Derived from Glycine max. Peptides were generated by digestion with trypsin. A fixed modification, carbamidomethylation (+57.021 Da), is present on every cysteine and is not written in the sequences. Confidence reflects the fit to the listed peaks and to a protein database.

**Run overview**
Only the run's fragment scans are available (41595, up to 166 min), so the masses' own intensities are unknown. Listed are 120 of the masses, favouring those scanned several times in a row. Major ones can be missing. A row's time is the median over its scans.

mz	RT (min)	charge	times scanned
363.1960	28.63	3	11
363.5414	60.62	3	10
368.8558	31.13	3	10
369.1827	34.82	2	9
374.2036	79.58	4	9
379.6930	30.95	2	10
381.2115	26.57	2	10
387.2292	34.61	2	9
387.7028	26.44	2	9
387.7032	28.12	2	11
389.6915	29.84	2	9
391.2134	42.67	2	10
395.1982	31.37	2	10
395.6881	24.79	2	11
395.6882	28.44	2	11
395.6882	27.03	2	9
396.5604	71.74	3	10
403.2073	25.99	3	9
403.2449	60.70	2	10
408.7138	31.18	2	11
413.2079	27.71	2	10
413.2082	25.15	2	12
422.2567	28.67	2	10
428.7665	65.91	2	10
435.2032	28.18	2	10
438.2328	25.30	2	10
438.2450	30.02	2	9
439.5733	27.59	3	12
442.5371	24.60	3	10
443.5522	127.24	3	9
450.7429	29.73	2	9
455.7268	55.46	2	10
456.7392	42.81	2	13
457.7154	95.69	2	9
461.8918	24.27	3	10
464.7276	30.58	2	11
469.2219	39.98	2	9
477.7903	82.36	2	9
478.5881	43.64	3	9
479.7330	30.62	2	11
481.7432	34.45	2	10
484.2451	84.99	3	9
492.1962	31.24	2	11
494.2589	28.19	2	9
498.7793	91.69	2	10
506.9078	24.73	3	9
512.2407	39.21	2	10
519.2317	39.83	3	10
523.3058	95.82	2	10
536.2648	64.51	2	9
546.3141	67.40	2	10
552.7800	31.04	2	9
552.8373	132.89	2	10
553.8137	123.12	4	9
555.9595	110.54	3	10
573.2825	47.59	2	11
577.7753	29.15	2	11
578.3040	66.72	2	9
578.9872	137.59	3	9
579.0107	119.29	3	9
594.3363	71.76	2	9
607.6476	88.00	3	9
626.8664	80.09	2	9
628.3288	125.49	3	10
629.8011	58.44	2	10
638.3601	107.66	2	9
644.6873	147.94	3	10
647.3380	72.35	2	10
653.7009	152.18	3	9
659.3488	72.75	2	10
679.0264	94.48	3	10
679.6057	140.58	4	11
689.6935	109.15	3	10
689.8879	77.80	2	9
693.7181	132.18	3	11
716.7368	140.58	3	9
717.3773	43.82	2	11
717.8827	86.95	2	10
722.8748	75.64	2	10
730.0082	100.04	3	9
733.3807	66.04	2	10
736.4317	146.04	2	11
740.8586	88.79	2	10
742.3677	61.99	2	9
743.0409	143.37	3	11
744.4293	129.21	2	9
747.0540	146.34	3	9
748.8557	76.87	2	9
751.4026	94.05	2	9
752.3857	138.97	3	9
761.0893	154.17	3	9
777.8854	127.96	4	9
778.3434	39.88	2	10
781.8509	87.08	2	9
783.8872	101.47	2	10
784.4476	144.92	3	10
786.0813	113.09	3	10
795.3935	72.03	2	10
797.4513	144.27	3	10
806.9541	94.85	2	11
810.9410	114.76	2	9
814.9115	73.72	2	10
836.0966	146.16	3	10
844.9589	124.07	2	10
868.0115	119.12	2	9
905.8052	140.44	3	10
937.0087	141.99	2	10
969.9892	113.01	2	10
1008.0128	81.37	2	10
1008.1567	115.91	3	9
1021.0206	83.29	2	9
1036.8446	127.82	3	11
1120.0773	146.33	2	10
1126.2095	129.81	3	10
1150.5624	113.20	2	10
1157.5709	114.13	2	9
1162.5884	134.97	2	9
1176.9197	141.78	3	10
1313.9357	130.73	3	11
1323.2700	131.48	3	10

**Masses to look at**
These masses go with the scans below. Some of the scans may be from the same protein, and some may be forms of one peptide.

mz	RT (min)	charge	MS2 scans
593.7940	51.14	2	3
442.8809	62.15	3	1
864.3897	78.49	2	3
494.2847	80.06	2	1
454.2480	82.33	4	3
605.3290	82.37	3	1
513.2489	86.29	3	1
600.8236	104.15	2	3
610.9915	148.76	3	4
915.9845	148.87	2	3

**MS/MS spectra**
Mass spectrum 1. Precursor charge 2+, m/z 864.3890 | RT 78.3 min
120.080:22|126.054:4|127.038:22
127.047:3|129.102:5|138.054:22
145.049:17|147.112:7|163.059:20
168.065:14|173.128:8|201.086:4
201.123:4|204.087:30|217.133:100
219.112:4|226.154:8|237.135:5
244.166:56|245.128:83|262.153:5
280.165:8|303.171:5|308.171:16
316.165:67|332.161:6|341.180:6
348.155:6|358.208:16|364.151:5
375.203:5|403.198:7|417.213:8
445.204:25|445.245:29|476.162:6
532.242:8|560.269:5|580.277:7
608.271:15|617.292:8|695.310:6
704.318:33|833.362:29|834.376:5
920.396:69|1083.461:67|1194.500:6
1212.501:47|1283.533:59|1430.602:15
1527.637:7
Sequences that fit:
  LSPFAEYSESGDSNPK	99%
From: NADH:flavin oxidoreductase/NADH oxidase N-terminal domain-containing protein (LOC100803381, I1JAQ7)
Assigned peaks: {"immonium F": 120.080, "y1-H2O": 129.102, "y1": 147.112, "a2": 173.128, "int. AE": 201.086, "b2": 201.123, "int. PF-CO": 217.133, "int. FA": 219.112, "y2-H2O": 226.154, "y2": 244.166, "int. PF": 245.128, "b3-H2O": 280.165, "int. PFA": 316.165, "int. SPF": 332.161, "y3-NH3": 341.180, "int. FAE": 348.155, "y3": 358.208, "int. AEY": 364.151, "int. SPFA": 403.198, "int. PFAE": 445.204, "b4": 445.245, "y5": 560.269, "int. PFAEY": 608.271, "y6": 617.292, "y7": 704.318, "y8": 833.362, "y9": 920.396, "y10": 1083.461, "y11-H2O": 1194.500, "y11": 1212.501, "b12": 1283.533, "y13": 1430.602, "y14": 1527.637}

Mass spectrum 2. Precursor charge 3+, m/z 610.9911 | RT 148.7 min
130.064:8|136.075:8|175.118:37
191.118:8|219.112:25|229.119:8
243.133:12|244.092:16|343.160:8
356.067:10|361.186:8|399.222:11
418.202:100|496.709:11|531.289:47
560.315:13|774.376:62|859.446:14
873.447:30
Sequences that fit:
  FALEVVEAVVNEIGADR	99%
From: NADH:flavin oxidoreductase/NADH oxidase N-terminal domain-containing protein (LOC100803381, I1JAQ7)
Assigned peaks: {"y1": 175.118, "a2": 191.118, "b2": 219.112, "int. EV": 229.119, "int. LE": 243.133, "int. NE": 244.092, "int. VNE": 343.160, "y3": 361.186, "int. VVEA": 399.222, "y4": 418.202, "y5": 531.289, "b5": 560.315, "y7": 774.376, "b8": 859.446, "y8": 873.447}

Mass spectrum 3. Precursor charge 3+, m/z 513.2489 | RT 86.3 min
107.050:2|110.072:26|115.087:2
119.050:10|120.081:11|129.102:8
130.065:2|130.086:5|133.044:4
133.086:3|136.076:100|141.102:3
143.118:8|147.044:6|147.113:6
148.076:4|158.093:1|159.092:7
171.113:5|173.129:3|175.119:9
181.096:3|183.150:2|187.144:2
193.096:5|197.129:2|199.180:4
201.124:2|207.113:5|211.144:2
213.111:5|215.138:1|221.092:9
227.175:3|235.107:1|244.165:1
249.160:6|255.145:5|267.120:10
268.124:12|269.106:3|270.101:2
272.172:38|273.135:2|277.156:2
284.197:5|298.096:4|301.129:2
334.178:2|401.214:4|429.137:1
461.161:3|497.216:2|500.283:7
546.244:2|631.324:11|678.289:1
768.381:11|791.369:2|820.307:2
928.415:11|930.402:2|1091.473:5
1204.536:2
Sequences that fit:
  YGILYCHMVEPR	99%
From: NADH:flavin oxidoreductase/NADH oxidase N-terminal domain-containing protein (LOC100803381, I1JAQ7)
Assigned peaks: {"immonium H": 110.072, "immonium C(cam)": 133.044, "immonium Y": 136.076, "int. GI-CO": 143.118, "y1-NH3": 158.093, "int. GI": 171.113, "y1": 175.119, "a2": 193.096, "int. IL-CO": 199.180, "b2": 221.092, "int. IL": 227.175, "int. LY-CO": 249.160, "y2-NH3": 255.145, "int. HM": 269.106, "int. CH-CO": 270.101, "y2": 272.172, "int. LY": 277.156, "int. GIL": 284.197, "int. CH": 298.096, "b3": 334.178, "y3": 401.214, "int. CHM": 429.137, "int. YCH": 461.161, "int. HMVE": 497.216, "y4": 500.283, "y8++": 546.244, "y5": 631.324, "y6": 768.381, "y7": 928.415, "y8": 1091.473}

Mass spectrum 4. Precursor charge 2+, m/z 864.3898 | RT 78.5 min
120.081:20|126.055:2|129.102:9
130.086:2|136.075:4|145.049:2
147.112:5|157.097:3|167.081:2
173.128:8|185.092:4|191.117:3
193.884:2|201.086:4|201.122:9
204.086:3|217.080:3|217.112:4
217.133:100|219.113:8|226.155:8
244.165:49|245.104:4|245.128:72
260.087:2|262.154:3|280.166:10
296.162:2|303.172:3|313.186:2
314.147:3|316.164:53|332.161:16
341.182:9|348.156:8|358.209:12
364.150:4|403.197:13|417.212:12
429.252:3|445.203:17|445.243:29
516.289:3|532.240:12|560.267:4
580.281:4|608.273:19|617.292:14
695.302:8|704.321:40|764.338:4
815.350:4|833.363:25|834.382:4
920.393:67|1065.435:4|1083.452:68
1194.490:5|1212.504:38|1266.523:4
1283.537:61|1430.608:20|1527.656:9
The same precursor as scan 1 and at about the same time. The peaks in common include that scan's y6, y7, y8, y9, y10, y11, y13 and y14.
Sequences that fit:
  LSPFAEYSESGDSNPK	99%
From: NADH:flavin oxidoreductase/NADH oxidase N-terminal domain-containing protein (LOC100803381, I1JAQ7)
Assigned peaks: {"immonium F": 120.081, "y1-H2O": 129.102, "y1-NH3": 130.086, "immonium Y": 136.075, "y1": 147.112, "int. SP-CO": 157.097, "int. SP-H2O": 167.081, "a2": 173.128, "int. SP": 185.092, "int. FA-CO": 191.117, "int. AE": 201.086, "b2": 201.122, "int. SE": 217.080, "int. PF-CO": 217.133, "int. FA": 219.113, "y2-H2O": 226.155, "y2": 244.165, "int. PF": 245.128, "int. SGD": 260.087, "b3-H2O": 280.166, "int. SPF-H2O": 314.147, "int. PFA": 316.164, "int. SPF": 332.161, "y3-NH3": 341.182, "int. FAE": 348.156, "y3": 358.209, "int. AEY": 364.150, "int. SPFA": 403.197, "b4": 445.243, "b5": 516.289, "y5": 560.267, "int. PFAEY": 608.273, "y6": 617.292, "int. PFAEYS": 695.302, "y7": 704.321, "y14++": 764.338, "y8-H2O": 815.350, "y8": 833.363, "y9": 920.393, "y10-H2O": 1065.435, "y10": 1083.452, "y11-H2O": 1194.490, "y11": 1212.504, "y12-NH3": 1266.523, "b12": 1283.537, "y13": 1430.608, "y14": 1527.656}

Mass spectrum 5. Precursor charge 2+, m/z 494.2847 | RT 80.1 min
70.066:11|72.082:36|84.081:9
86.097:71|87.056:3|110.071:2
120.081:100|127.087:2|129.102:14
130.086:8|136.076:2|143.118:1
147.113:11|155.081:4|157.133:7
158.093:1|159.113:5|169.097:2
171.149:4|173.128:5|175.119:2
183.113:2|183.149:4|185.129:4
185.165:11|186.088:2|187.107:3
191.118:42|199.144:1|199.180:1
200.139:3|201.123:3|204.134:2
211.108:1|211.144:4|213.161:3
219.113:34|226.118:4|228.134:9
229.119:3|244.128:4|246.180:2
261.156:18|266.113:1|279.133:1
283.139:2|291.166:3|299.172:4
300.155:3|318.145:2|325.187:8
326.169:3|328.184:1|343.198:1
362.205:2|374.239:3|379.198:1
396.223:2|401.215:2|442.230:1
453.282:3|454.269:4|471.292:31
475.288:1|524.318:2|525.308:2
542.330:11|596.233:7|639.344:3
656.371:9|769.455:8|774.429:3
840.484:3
Sequences that fit:
  FALNAPLNK	99%
From: NADH:flavin oxidoreductase/NADH oxidase N-terminal domain-containing protein (LOC100803381, I1JAQ7)
Assigned peaks: {"immonium P": 70.066, "immonium K-NH3": 84.081, "immonium L/I": 86.097, "immonium N": 87.056, "immonium F": 120.081, "y1-H2O": 129.102, "y1-NH3": 130.086, "y1": 147.113, "int. AL-CO": 157.133, "int. NA-CO": 158.093, "int. AP": 169.097, "int. PL-CO": 183.149, "int. AL": 185.129, "int. NA": 186.088, "a2": 191.118, "int. LN-CO": 200.139, "int. PL": 211.144, "b2": 219.113, "int. LN": 228.134, "y2-NH3": 244.128, "y2": 261.156, "int. NAP": 283.139, "int. ALN": 299.172, "int. PLN": 325.187, "y3": 374.239, "int. LNAP": 396.223, "y4-H2O": 453.282, "y4-NH3": 454.269, "y4": 471.292, "y5-NH3": 525.308, "y5": 542.330, "y6-NH3": 639.344, "y6": 656.371, "y7": 769.455}
Likely also present: LVDLALASGK, charge 2, m/z 493.80; its peaks: y2 204.134, b2 213.161, y3 291.166, b3 328.184, y4 362.205, y5 475.288, b9 840.484

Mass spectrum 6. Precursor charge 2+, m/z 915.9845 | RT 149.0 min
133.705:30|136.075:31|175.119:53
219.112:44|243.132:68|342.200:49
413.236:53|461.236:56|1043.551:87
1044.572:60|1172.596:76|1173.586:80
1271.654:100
Sequences that fit:
  FALEVVEAVVNEIGADR	90%
From: NADH:flavin oxidoreductase/NADH oxidase N-terminal domain-containing protein (LOC100803381, I1JAQ7)
Assigned peaks: {"y1": 175.119, "b2": 219.112, "int. LE": 243.132, "int. LEV": 342.200, "int. ALEV": 413.236, "b4": 461.236, "y10": 1043.551, "y11": 1172.596, "y12": 1271.654}

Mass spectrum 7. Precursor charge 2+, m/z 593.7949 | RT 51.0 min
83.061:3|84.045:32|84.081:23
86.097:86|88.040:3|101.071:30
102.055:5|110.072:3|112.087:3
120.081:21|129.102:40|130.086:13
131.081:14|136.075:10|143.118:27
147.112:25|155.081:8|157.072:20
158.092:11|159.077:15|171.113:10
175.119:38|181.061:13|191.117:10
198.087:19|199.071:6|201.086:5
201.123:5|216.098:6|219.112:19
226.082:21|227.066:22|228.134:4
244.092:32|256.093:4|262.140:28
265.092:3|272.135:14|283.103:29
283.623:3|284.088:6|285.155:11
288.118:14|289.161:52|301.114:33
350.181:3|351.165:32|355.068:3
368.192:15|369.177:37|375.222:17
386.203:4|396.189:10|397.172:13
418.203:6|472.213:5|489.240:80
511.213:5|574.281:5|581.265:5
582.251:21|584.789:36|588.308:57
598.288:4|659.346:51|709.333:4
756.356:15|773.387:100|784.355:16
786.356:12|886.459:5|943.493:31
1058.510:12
Sequences that fit:
  QDGINAVAENR	99%
From: NADH:flavin oxidoreductase/NADH oxidase N-terminal domain-containing protein (LOC100803381, I1JAQ7)
Assigned peaks: {"immonium E-H2O": 84.045, "immonium L/I": 86.097, "immonium D": 88.040, "a1": 101.071, "immonium E": 102.055, "immonium R-NH3": 112.087, "int. GI-CO": 143.118, "y1-NH3": 158.092, "int. GI": 171.113, "y1": 175.119, "int. AE": 201.086, "a2": 216.098, "b2-H2O": 226.082, "b2-NH3": 227.066, "int. IN": 228.134, "b2": 244.092, "y2-NH3": 272.135, "b3-H2O": 283.103, "b3-NH3": 284.088, "int. GIN": 285.155, "y2": 289.161, "b3": 301.114, "b4-H2O": 396.189, "b4-NH3": 397.172, "y3": 418.203, "y4-NH3": 472.213, "y4": 489.240, "b5-NH3": 511.213, "b6-H2O": 581.265, "b6-NH3": 582.251, "prec-H2O++": 584.789, "y5": 588.308, "y6": 659.346, "y7-NH3": 756.356, "y7": 773.387, "y9": 943.493, "y10": 1058.510}

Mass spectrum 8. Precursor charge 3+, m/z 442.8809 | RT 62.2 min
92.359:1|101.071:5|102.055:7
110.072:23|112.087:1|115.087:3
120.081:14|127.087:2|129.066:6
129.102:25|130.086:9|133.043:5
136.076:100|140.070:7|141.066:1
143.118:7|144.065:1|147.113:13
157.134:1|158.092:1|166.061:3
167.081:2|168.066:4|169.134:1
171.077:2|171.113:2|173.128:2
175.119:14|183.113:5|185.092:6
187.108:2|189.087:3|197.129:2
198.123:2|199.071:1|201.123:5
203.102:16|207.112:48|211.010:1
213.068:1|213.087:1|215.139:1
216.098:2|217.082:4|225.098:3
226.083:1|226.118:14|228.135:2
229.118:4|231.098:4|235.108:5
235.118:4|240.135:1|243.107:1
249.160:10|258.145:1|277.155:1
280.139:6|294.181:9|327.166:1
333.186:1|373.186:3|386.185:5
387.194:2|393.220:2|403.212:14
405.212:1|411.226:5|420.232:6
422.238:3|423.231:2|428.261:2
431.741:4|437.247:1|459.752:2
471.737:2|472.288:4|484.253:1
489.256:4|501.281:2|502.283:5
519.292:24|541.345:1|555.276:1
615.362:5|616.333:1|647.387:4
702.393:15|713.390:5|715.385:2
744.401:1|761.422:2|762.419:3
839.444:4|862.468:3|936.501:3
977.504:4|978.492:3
Sequences that fit:
  TECPHSLVPMR	99%
From: NADH:flavin oxidoreductase/NADH oxidase N-terminal domain-containing protein (LOC100803381, I1JAQ7)
Assigned peaks: {"immonium E": 102.055, "immonium H": 110.072, "immonium R-NH3": 112.087, "immonium C(cam)": 133.043, "y1-NH3": 158.092, "y1": 175.119, "a2": 203.102, "b2-H2O": 213.087, "b2": 231.098, "y3-NH3": 386.185, "y3": 403.212, "y7-H2O++": 411.226, "y7++": 420.232, "int. HSLV": 437.247, "y8-H2O++": 459.752, "y4": 502.283, "y5": 615.362, "y6": 702.393, "y7": 839.444, "y8": 936.501}

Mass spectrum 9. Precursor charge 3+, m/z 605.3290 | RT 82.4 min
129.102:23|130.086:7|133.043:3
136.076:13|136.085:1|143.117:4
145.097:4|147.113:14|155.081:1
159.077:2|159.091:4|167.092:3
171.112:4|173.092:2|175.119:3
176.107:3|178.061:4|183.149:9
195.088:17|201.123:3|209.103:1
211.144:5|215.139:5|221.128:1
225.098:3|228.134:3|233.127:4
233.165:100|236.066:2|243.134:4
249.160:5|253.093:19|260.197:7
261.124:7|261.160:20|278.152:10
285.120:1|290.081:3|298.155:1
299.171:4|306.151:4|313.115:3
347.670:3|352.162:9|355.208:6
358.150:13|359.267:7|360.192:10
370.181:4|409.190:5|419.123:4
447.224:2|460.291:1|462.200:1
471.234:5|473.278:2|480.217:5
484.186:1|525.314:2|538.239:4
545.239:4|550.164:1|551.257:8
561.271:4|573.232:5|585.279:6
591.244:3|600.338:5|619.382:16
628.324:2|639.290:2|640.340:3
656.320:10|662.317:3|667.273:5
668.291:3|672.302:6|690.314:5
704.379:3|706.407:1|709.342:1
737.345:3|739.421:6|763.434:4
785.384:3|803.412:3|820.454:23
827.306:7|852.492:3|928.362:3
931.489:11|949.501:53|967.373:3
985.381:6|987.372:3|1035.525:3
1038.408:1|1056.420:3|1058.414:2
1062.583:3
Sequences that fit:
  DHVQAWKPIVDAVHAK	90%
From: NADH:flavin oxidoreductase/NADH oxidase N-terminal domain-containing protein (LOC100803381, I1JAQ7)
Assigned peaks: {"y1-H2O": 129.102, "y1-NH3": 130.086, "y1": 147.113, "immonium W": 159.091, "y2-NH3": 201.123, "a2": 225.098, "b2": 253.093, "b3": 352.162, "y3": 355.208, "b4": 480.217, "y5": 525.314, "b5": 551.257, "y6": 640.340, "y8": 852.492}
Likely also present: GHYLNATAGTCEEMMK, charge 3, m/z 604.93; its peaks: b2 195.088, y2 278.152, b3 358.150, b4 471.234, y4 538.239, b5 585.279, b6 656.320, y6 827.306, y7 928.362, y8 985.381, y9 1056.420

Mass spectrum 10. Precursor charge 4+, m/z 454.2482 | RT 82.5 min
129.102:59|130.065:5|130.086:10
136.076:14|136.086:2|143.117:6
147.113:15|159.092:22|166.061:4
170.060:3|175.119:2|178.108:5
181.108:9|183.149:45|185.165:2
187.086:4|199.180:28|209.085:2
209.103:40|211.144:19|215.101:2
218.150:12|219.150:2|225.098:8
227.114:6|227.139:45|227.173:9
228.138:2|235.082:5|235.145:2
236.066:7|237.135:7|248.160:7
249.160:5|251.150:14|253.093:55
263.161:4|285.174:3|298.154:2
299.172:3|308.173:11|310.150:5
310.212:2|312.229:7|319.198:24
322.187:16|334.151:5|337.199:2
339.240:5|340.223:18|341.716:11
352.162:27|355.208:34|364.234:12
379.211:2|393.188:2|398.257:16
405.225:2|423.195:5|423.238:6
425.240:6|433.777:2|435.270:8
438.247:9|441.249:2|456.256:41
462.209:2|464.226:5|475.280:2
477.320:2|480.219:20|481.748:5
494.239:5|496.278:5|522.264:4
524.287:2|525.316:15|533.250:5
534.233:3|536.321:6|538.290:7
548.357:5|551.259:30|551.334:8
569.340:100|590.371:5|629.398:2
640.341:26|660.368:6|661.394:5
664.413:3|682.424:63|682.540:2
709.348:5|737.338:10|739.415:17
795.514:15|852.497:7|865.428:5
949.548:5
The same neutral mass as scan 9, at another charge and at about the same time. The peaks in common include that scan's b3, b4, b5, y1, y3, y5, y6 and y8.
Sequences that fit:
  DHVQAWKPIVDAVHAK	99%
From: NADH:flavin oxidoreductase/NADH oxidase N-terminal domain-containing protein (LOC100803381, I1JAQ7)
Assigned peaks: {"y1-H2O": 129.102, "y1-NH3": 130.086, "y1": 147.113, "immonium W": 159.092, "y3++": 178.108, "y2": 218.150, "a2": 225.098, "b2-H2O": 235.082, "b2": 253.093, "y5++": 263.161, "int. VQA": 299.172, "int. AVH": 308.173, "int. PIV": 310.212, "b3-H2O": 334.151, "y3-H2O": 337.199, "int. KPI": 339.240, "b3": 352.162, "y3": 355.208, "int. AVHA": 379.211, "int. PIVD": 425.240, "b4-H2O": 462.209, "y9++": 475.280, "b4": 480.219, "b8++": 481.748, "int. PIVDA": 496.278, "y5": 525.316, "b5-H2O": 533.250, "b5-NH3": 534.233, "b9++": 538.290, "b5": 551.259, "y6": 640.341, "b6": 737.338, "y7": 739.415, "y8": 852.497, "b7": 865.428, "y9": 949.548}

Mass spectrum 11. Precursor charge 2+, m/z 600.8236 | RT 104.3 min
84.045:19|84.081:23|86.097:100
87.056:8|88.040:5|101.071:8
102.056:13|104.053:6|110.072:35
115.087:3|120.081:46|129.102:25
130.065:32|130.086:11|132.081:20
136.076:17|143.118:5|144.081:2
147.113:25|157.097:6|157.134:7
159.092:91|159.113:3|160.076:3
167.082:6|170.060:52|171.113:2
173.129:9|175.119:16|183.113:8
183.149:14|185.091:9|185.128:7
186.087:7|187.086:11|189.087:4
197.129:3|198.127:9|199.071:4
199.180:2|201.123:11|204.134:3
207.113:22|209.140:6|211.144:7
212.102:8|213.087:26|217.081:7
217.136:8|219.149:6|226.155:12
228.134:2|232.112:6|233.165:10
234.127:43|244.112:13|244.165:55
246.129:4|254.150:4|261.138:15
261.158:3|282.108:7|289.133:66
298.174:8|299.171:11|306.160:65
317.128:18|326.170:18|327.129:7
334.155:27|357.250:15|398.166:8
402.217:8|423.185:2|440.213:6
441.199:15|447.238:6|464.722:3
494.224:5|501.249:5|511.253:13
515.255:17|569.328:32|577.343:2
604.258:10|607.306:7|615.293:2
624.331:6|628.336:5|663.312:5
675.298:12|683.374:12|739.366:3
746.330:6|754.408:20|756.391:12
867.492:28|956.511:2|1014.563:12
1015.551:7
Sequences that fit:
  WFLANPDLPK	99%
From: NADH:flavin oxidoreductase/NADH oxidase N-terminal domain-containing protein (LOC100803381, I1JAQ7)
Assigned peaks: {"immonium K-NH3": 84.081, "immonium L/I": 86.097, "immonium N": 87.056, "immonium D": 88.040, "immonium F": 120.081, "y1-H2O": 129.102, "y1-NH3": 130.086, "y1": 147.113, "immonium W": 159.092, "y2-H2O": 226.155, "y2": 244.165, "int. LAN": 299.171, "a2": 306.160, "int. PDL": 326.170, "int. NPD": 327.129, "b2": 334.155, "y3": 357.250, "int. ANPD": 398.166, "int. NPDL": 440.213, "b3": 447.238, "y5": 569.328, "b5-NH3": 615.293, "y6": 683.374, "y7": 754.408, "y8": 867.492, "y9": 1014.563}

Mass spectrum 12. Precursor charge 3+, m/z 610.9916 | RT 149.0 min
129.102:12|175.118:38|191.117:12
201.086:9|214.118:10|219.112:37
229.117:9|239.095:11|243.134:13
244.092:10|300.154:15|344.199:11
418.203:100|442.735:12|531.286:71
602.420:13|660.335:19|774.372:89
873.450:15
The same precursor as scan 2 and at about the same time. The peaks in common include that scan's b2, y1, y4, y5 and y7.
Sequences that fit:
  FALEVVEAVVNEIGADR	90%
From: NADH:flavin oxidoreductase/NADH oxidase N-terminal domain-containing protein (LOC100803381, I1JAQ7)
Assigned peaks: {"y1": 175.118, "a2": 191.117, "int. EA": 201.086, "int. VN": 214.118, "b2": 219.112, "int. EV": 229.117, "int. LE": 243.134, "int. NE": 244.092, "int. VEA": 300.154, "y4": 418.203, "y5": 531.286, "y6": 660.335, "y7": 774.372}

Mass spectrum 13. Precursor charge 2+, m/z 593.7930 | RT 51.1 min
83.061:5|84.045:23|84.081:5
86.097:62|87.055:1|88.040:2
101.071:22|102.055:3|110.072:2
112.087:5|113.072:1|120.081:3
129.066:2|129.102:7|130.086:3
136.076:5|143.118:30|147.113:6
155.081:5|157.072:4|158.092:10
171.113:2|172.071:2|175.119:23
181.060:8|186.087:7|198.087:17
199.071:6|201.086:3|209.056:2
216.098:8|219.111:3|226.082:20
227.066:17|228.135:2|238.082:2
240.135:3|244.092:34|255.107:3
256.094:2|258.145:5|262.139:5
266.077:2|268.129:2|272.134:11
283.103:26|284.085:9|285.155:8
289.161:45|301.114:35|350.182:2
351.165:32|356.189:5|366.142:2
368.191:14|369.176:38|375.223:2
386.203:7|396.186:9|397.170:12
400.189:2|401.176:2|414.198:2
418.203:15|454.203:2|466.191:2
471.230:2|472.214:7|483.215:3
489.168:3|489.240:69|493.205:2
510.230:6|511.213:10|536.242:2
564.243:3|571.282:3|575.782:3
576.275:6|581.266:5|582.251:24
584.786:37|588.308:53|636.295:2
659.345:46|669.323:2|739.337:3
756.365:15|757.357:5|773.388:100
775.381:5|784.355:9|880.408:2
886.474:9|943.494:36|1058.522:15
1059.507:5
Same precursor as scan 7 and at about the same time. Recurring here: that scan's y2, y3, y4, y5, y6, y7, y9 and y10.
Sequences that fit:
  QDGINAVAENR	99%
From: NADH:flavin oxidoreductase/NADH oxidase N-terminal domain-containing protein (LOC100803381, I1JAQ7)
Assigned peaks: {"immonium E-H2O": 84.045, "immonium L/I": 86.097, "immonium N": 87.055, "immonium D": 88.040, "a1": 101.071, "immonium E": 102.055, "immonium R-NH3": 112.087, "int. GI-CO": 143.118, "y1-NH3": 158.092, "int. GI": 171.113, "y1": 175.119, "int. NA": 186.087, "int. AE": 201.086, "a2": 216.098, "b2-H2O": 226.082, "b2-NH3": 227.066, "int. IN": 228.135, "b2": 244.092, "y2-NH3": 272.134, "b3-H2O": 283.103, "b3-NH3": 284.085, "int. GIN": 285.155, "y2": 289.161, "b3": 301.114, "int. GINA": 356.189, "a4": 386.203, "b4-H2O": 396.186, "b4-NH3": 397.170, "y3-H2O": 400.189, "y3-NH3": 401.176, "b4": 414.198, "y3": 418.203, "y4-H2O": 471.230, "y4-NH3": 472.214, "y4": 489.240, "b5-H2O": 510.230, "b5-NH3": 511.213, "y5-NH3": 571.282, "b6-H2O": 581.266, "b6-NH3": 582.251, "prec-H2O++": 584.786, "y5": 588.308, "y6": 659.345, "y7-NH3": 756.365, "y7": 773.388, "b9-H2O": 880.408, "y8": 886.474, "y9": 943.494, "y10": 1058.522}

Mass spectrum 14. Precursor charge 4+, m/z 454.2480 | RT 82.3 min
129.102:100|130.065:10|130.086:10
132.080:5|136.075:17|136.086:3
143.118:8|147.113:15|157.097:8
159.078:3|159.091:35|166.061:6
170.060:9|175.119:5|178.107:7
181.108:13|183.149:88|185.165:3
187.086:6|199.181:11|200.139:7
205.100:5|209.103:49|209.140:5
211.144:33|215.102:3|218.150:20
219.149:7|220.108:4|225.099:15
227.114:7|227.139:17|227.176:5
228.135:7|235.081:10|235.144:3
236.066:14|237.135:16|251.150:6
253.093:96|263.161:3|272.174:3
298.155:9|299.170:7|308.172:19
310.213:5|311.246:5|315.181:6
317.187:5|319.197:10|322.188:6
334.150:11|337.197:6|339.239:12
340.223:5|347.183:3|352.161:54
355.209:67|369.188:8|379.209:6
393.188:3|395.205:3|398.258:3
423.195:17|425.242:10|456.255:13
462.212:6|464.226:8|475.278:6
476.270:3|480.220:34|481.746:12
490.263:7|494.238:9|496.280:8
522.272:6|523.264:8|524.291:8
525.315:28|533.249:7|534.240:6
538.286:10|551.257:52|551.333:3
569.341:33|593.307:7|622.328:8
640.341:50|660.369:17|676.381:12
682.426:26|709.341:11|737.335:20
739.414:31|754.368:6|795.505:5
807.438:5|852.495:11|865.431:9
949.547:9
The same precursor as scan 10 and at about the same time. Recurring here: scan 10's y3++, y5, y5++, y6, y7, y8, y9 and y9++.
Sequences that fit:
  DHVQAWKPIVDAVHAK	99%
From: NADH:flavin oxidoreductase/NADH oxidase N-terminal domain-containing protein (LOC100803381, I1JAQ7)
Assigned peaks: {"y1-H2O": 129.102, "y1-NH3": 130.086, "y1": 147.113, "immonium W": 159.091, "y3++": 178.107, "int. HA-CO": 181.108, "int. PI-CO": 183.149, "y2-H2O": 200.139, "int. HA": 209.103, "int. HV-CO": 209.140, "int. PI": 211.144, "int. VD": 215.102, "y2": 218.150, "a2": 225.099, "int. VQ": 228.135, "b2-H2O": 235.081, "int. HV": 237.135, "b2": 253.093, "y5++": 263.161, "int. VQA": 299.170, "int. AVH": 308.172, "int. PIV": 310.213, "int. WK": 315.181, "y9+++": 317.187, "b3-H2O": 334.150, "y3-H2O": 337.197, "int. KPI": 339.239, "b3": 352.161, "y3": 355.209, "int. AVHA": 379.209, "int. PIVD": 425.242, "b4-H2O": 462.212, "y9++": 475.278, "b4": 480.220, "b8++": 481.746, "int. PIVDA": 496.280, "a5": 523.264, "y5": 525.315, "b5-H2O": 533.249, "b9++": 538.286, "b5": 551.257, "y6-H2O": 622.328, "y6": 640.341, "a6": 709.341, "b6": 737.335, "y7": 739.414, "y8": 852.495, "b7": 865.431, "y9": 949.547}

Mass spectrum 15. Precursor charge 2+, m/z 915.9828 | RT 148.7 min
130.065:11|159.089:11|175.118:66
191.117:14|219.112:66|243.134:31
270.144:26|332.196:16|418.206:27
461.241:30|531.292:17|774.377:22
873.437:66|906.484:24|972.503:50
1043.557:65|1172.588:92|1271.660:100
Same neutral mass as scan 2, at another charge and at about the same time. Recurring here: that scan's b2, y1, y4, y5, y7 and y8.
Sequences that fit:
  FALEVVEAVVNEIGADR	99%
From: NADH:flavin oxidoreductase/NADH oxidase N-terminal domain-containing protein (LOC100803381, I1JAQ7)
Assigned peaks: {"y1": 175.118, "a2": 191.117, "b2": 219.112, "int. LE": 243.134, "b3": 332.196, "y4": 418.206, "b4": 461.241, "y5": 531.292, "y7": 774.377, "y8": 873.437, "y9": 972.503, "y10": 1043.557, "y11": 1172.588, "y12": 1271.660}

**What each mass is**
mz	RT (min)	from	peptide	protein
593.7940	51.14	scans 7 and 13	QDGINAVAENR	NADH:flavin oxidoreductase/NADH oxidase N-terminal domain-containing protein (I1JAQ7)
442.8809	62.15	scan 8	TECPHSLVPMR	NADH:flavin oxidoreductase/NADH oxidase N-terminal domain-containing protein (I1JAQ7)
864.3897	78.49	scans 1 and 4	LSPFAEYSESGDSNPK	NADH:flavin oxidoreductase/NADH oxidase N-terminal domain-containing protein (I1JAQ7)
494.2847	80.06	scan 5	FALNAPLNK	NADH:flavin oxidoreductase/NADH oxidase N-terminal domain-containing protein (I1JAQ7)
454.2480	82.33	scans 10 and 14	DHVQAWKPIVDAVHAK	NADH:flavin oxidoreductase/NADH oxidase N-terminal domain-containing protein (I1JAQ7)
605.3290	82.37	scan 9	DHVQAWKPIVDAVHAK	NADH:flavin oxidoreductase/NADH oxidase N-terminal domain-containing protein (I1JAQ7)
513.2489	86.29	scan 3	YGILYCHMVEPR	NADH:flavin oxidoreductase/NADH oxidase N-terminal domain-containing protein (I1JAQ7)
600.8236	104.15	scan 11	WFLANPDLPK	NADH:flavin oxidoreductase/NADH oxidase N-terminal domain-containing protein (I1JAQ7)
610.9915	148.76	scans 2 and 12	FALEVVEAVVNEIGADR	NADH:flavin oxidoreductase/NADH oxidase N-terminal domain-containing protein (I1JAQ7)
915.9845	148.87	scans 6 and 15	FALEVVEAVVNEIGADR	NADH:flavin oxidoreductase/NADH oxidase N-terminal domain-containing protein (I1JAQ7)

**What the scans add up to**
- Scans 1, 2, 3, 4, 5, 6, 7, 8, 9, 10, 11, 12, 13, 14 and 15: 8 peptides of NADH:flavin oxidoreductase/NADH oxidase N-terminal domain-containing protein (LOC100803381, I1JAQ7). These scans cover residues 108-123, 239-255, 260-275, 288-299, 307-317, 333-343, 352-361 and 363-371 of its 402 residues.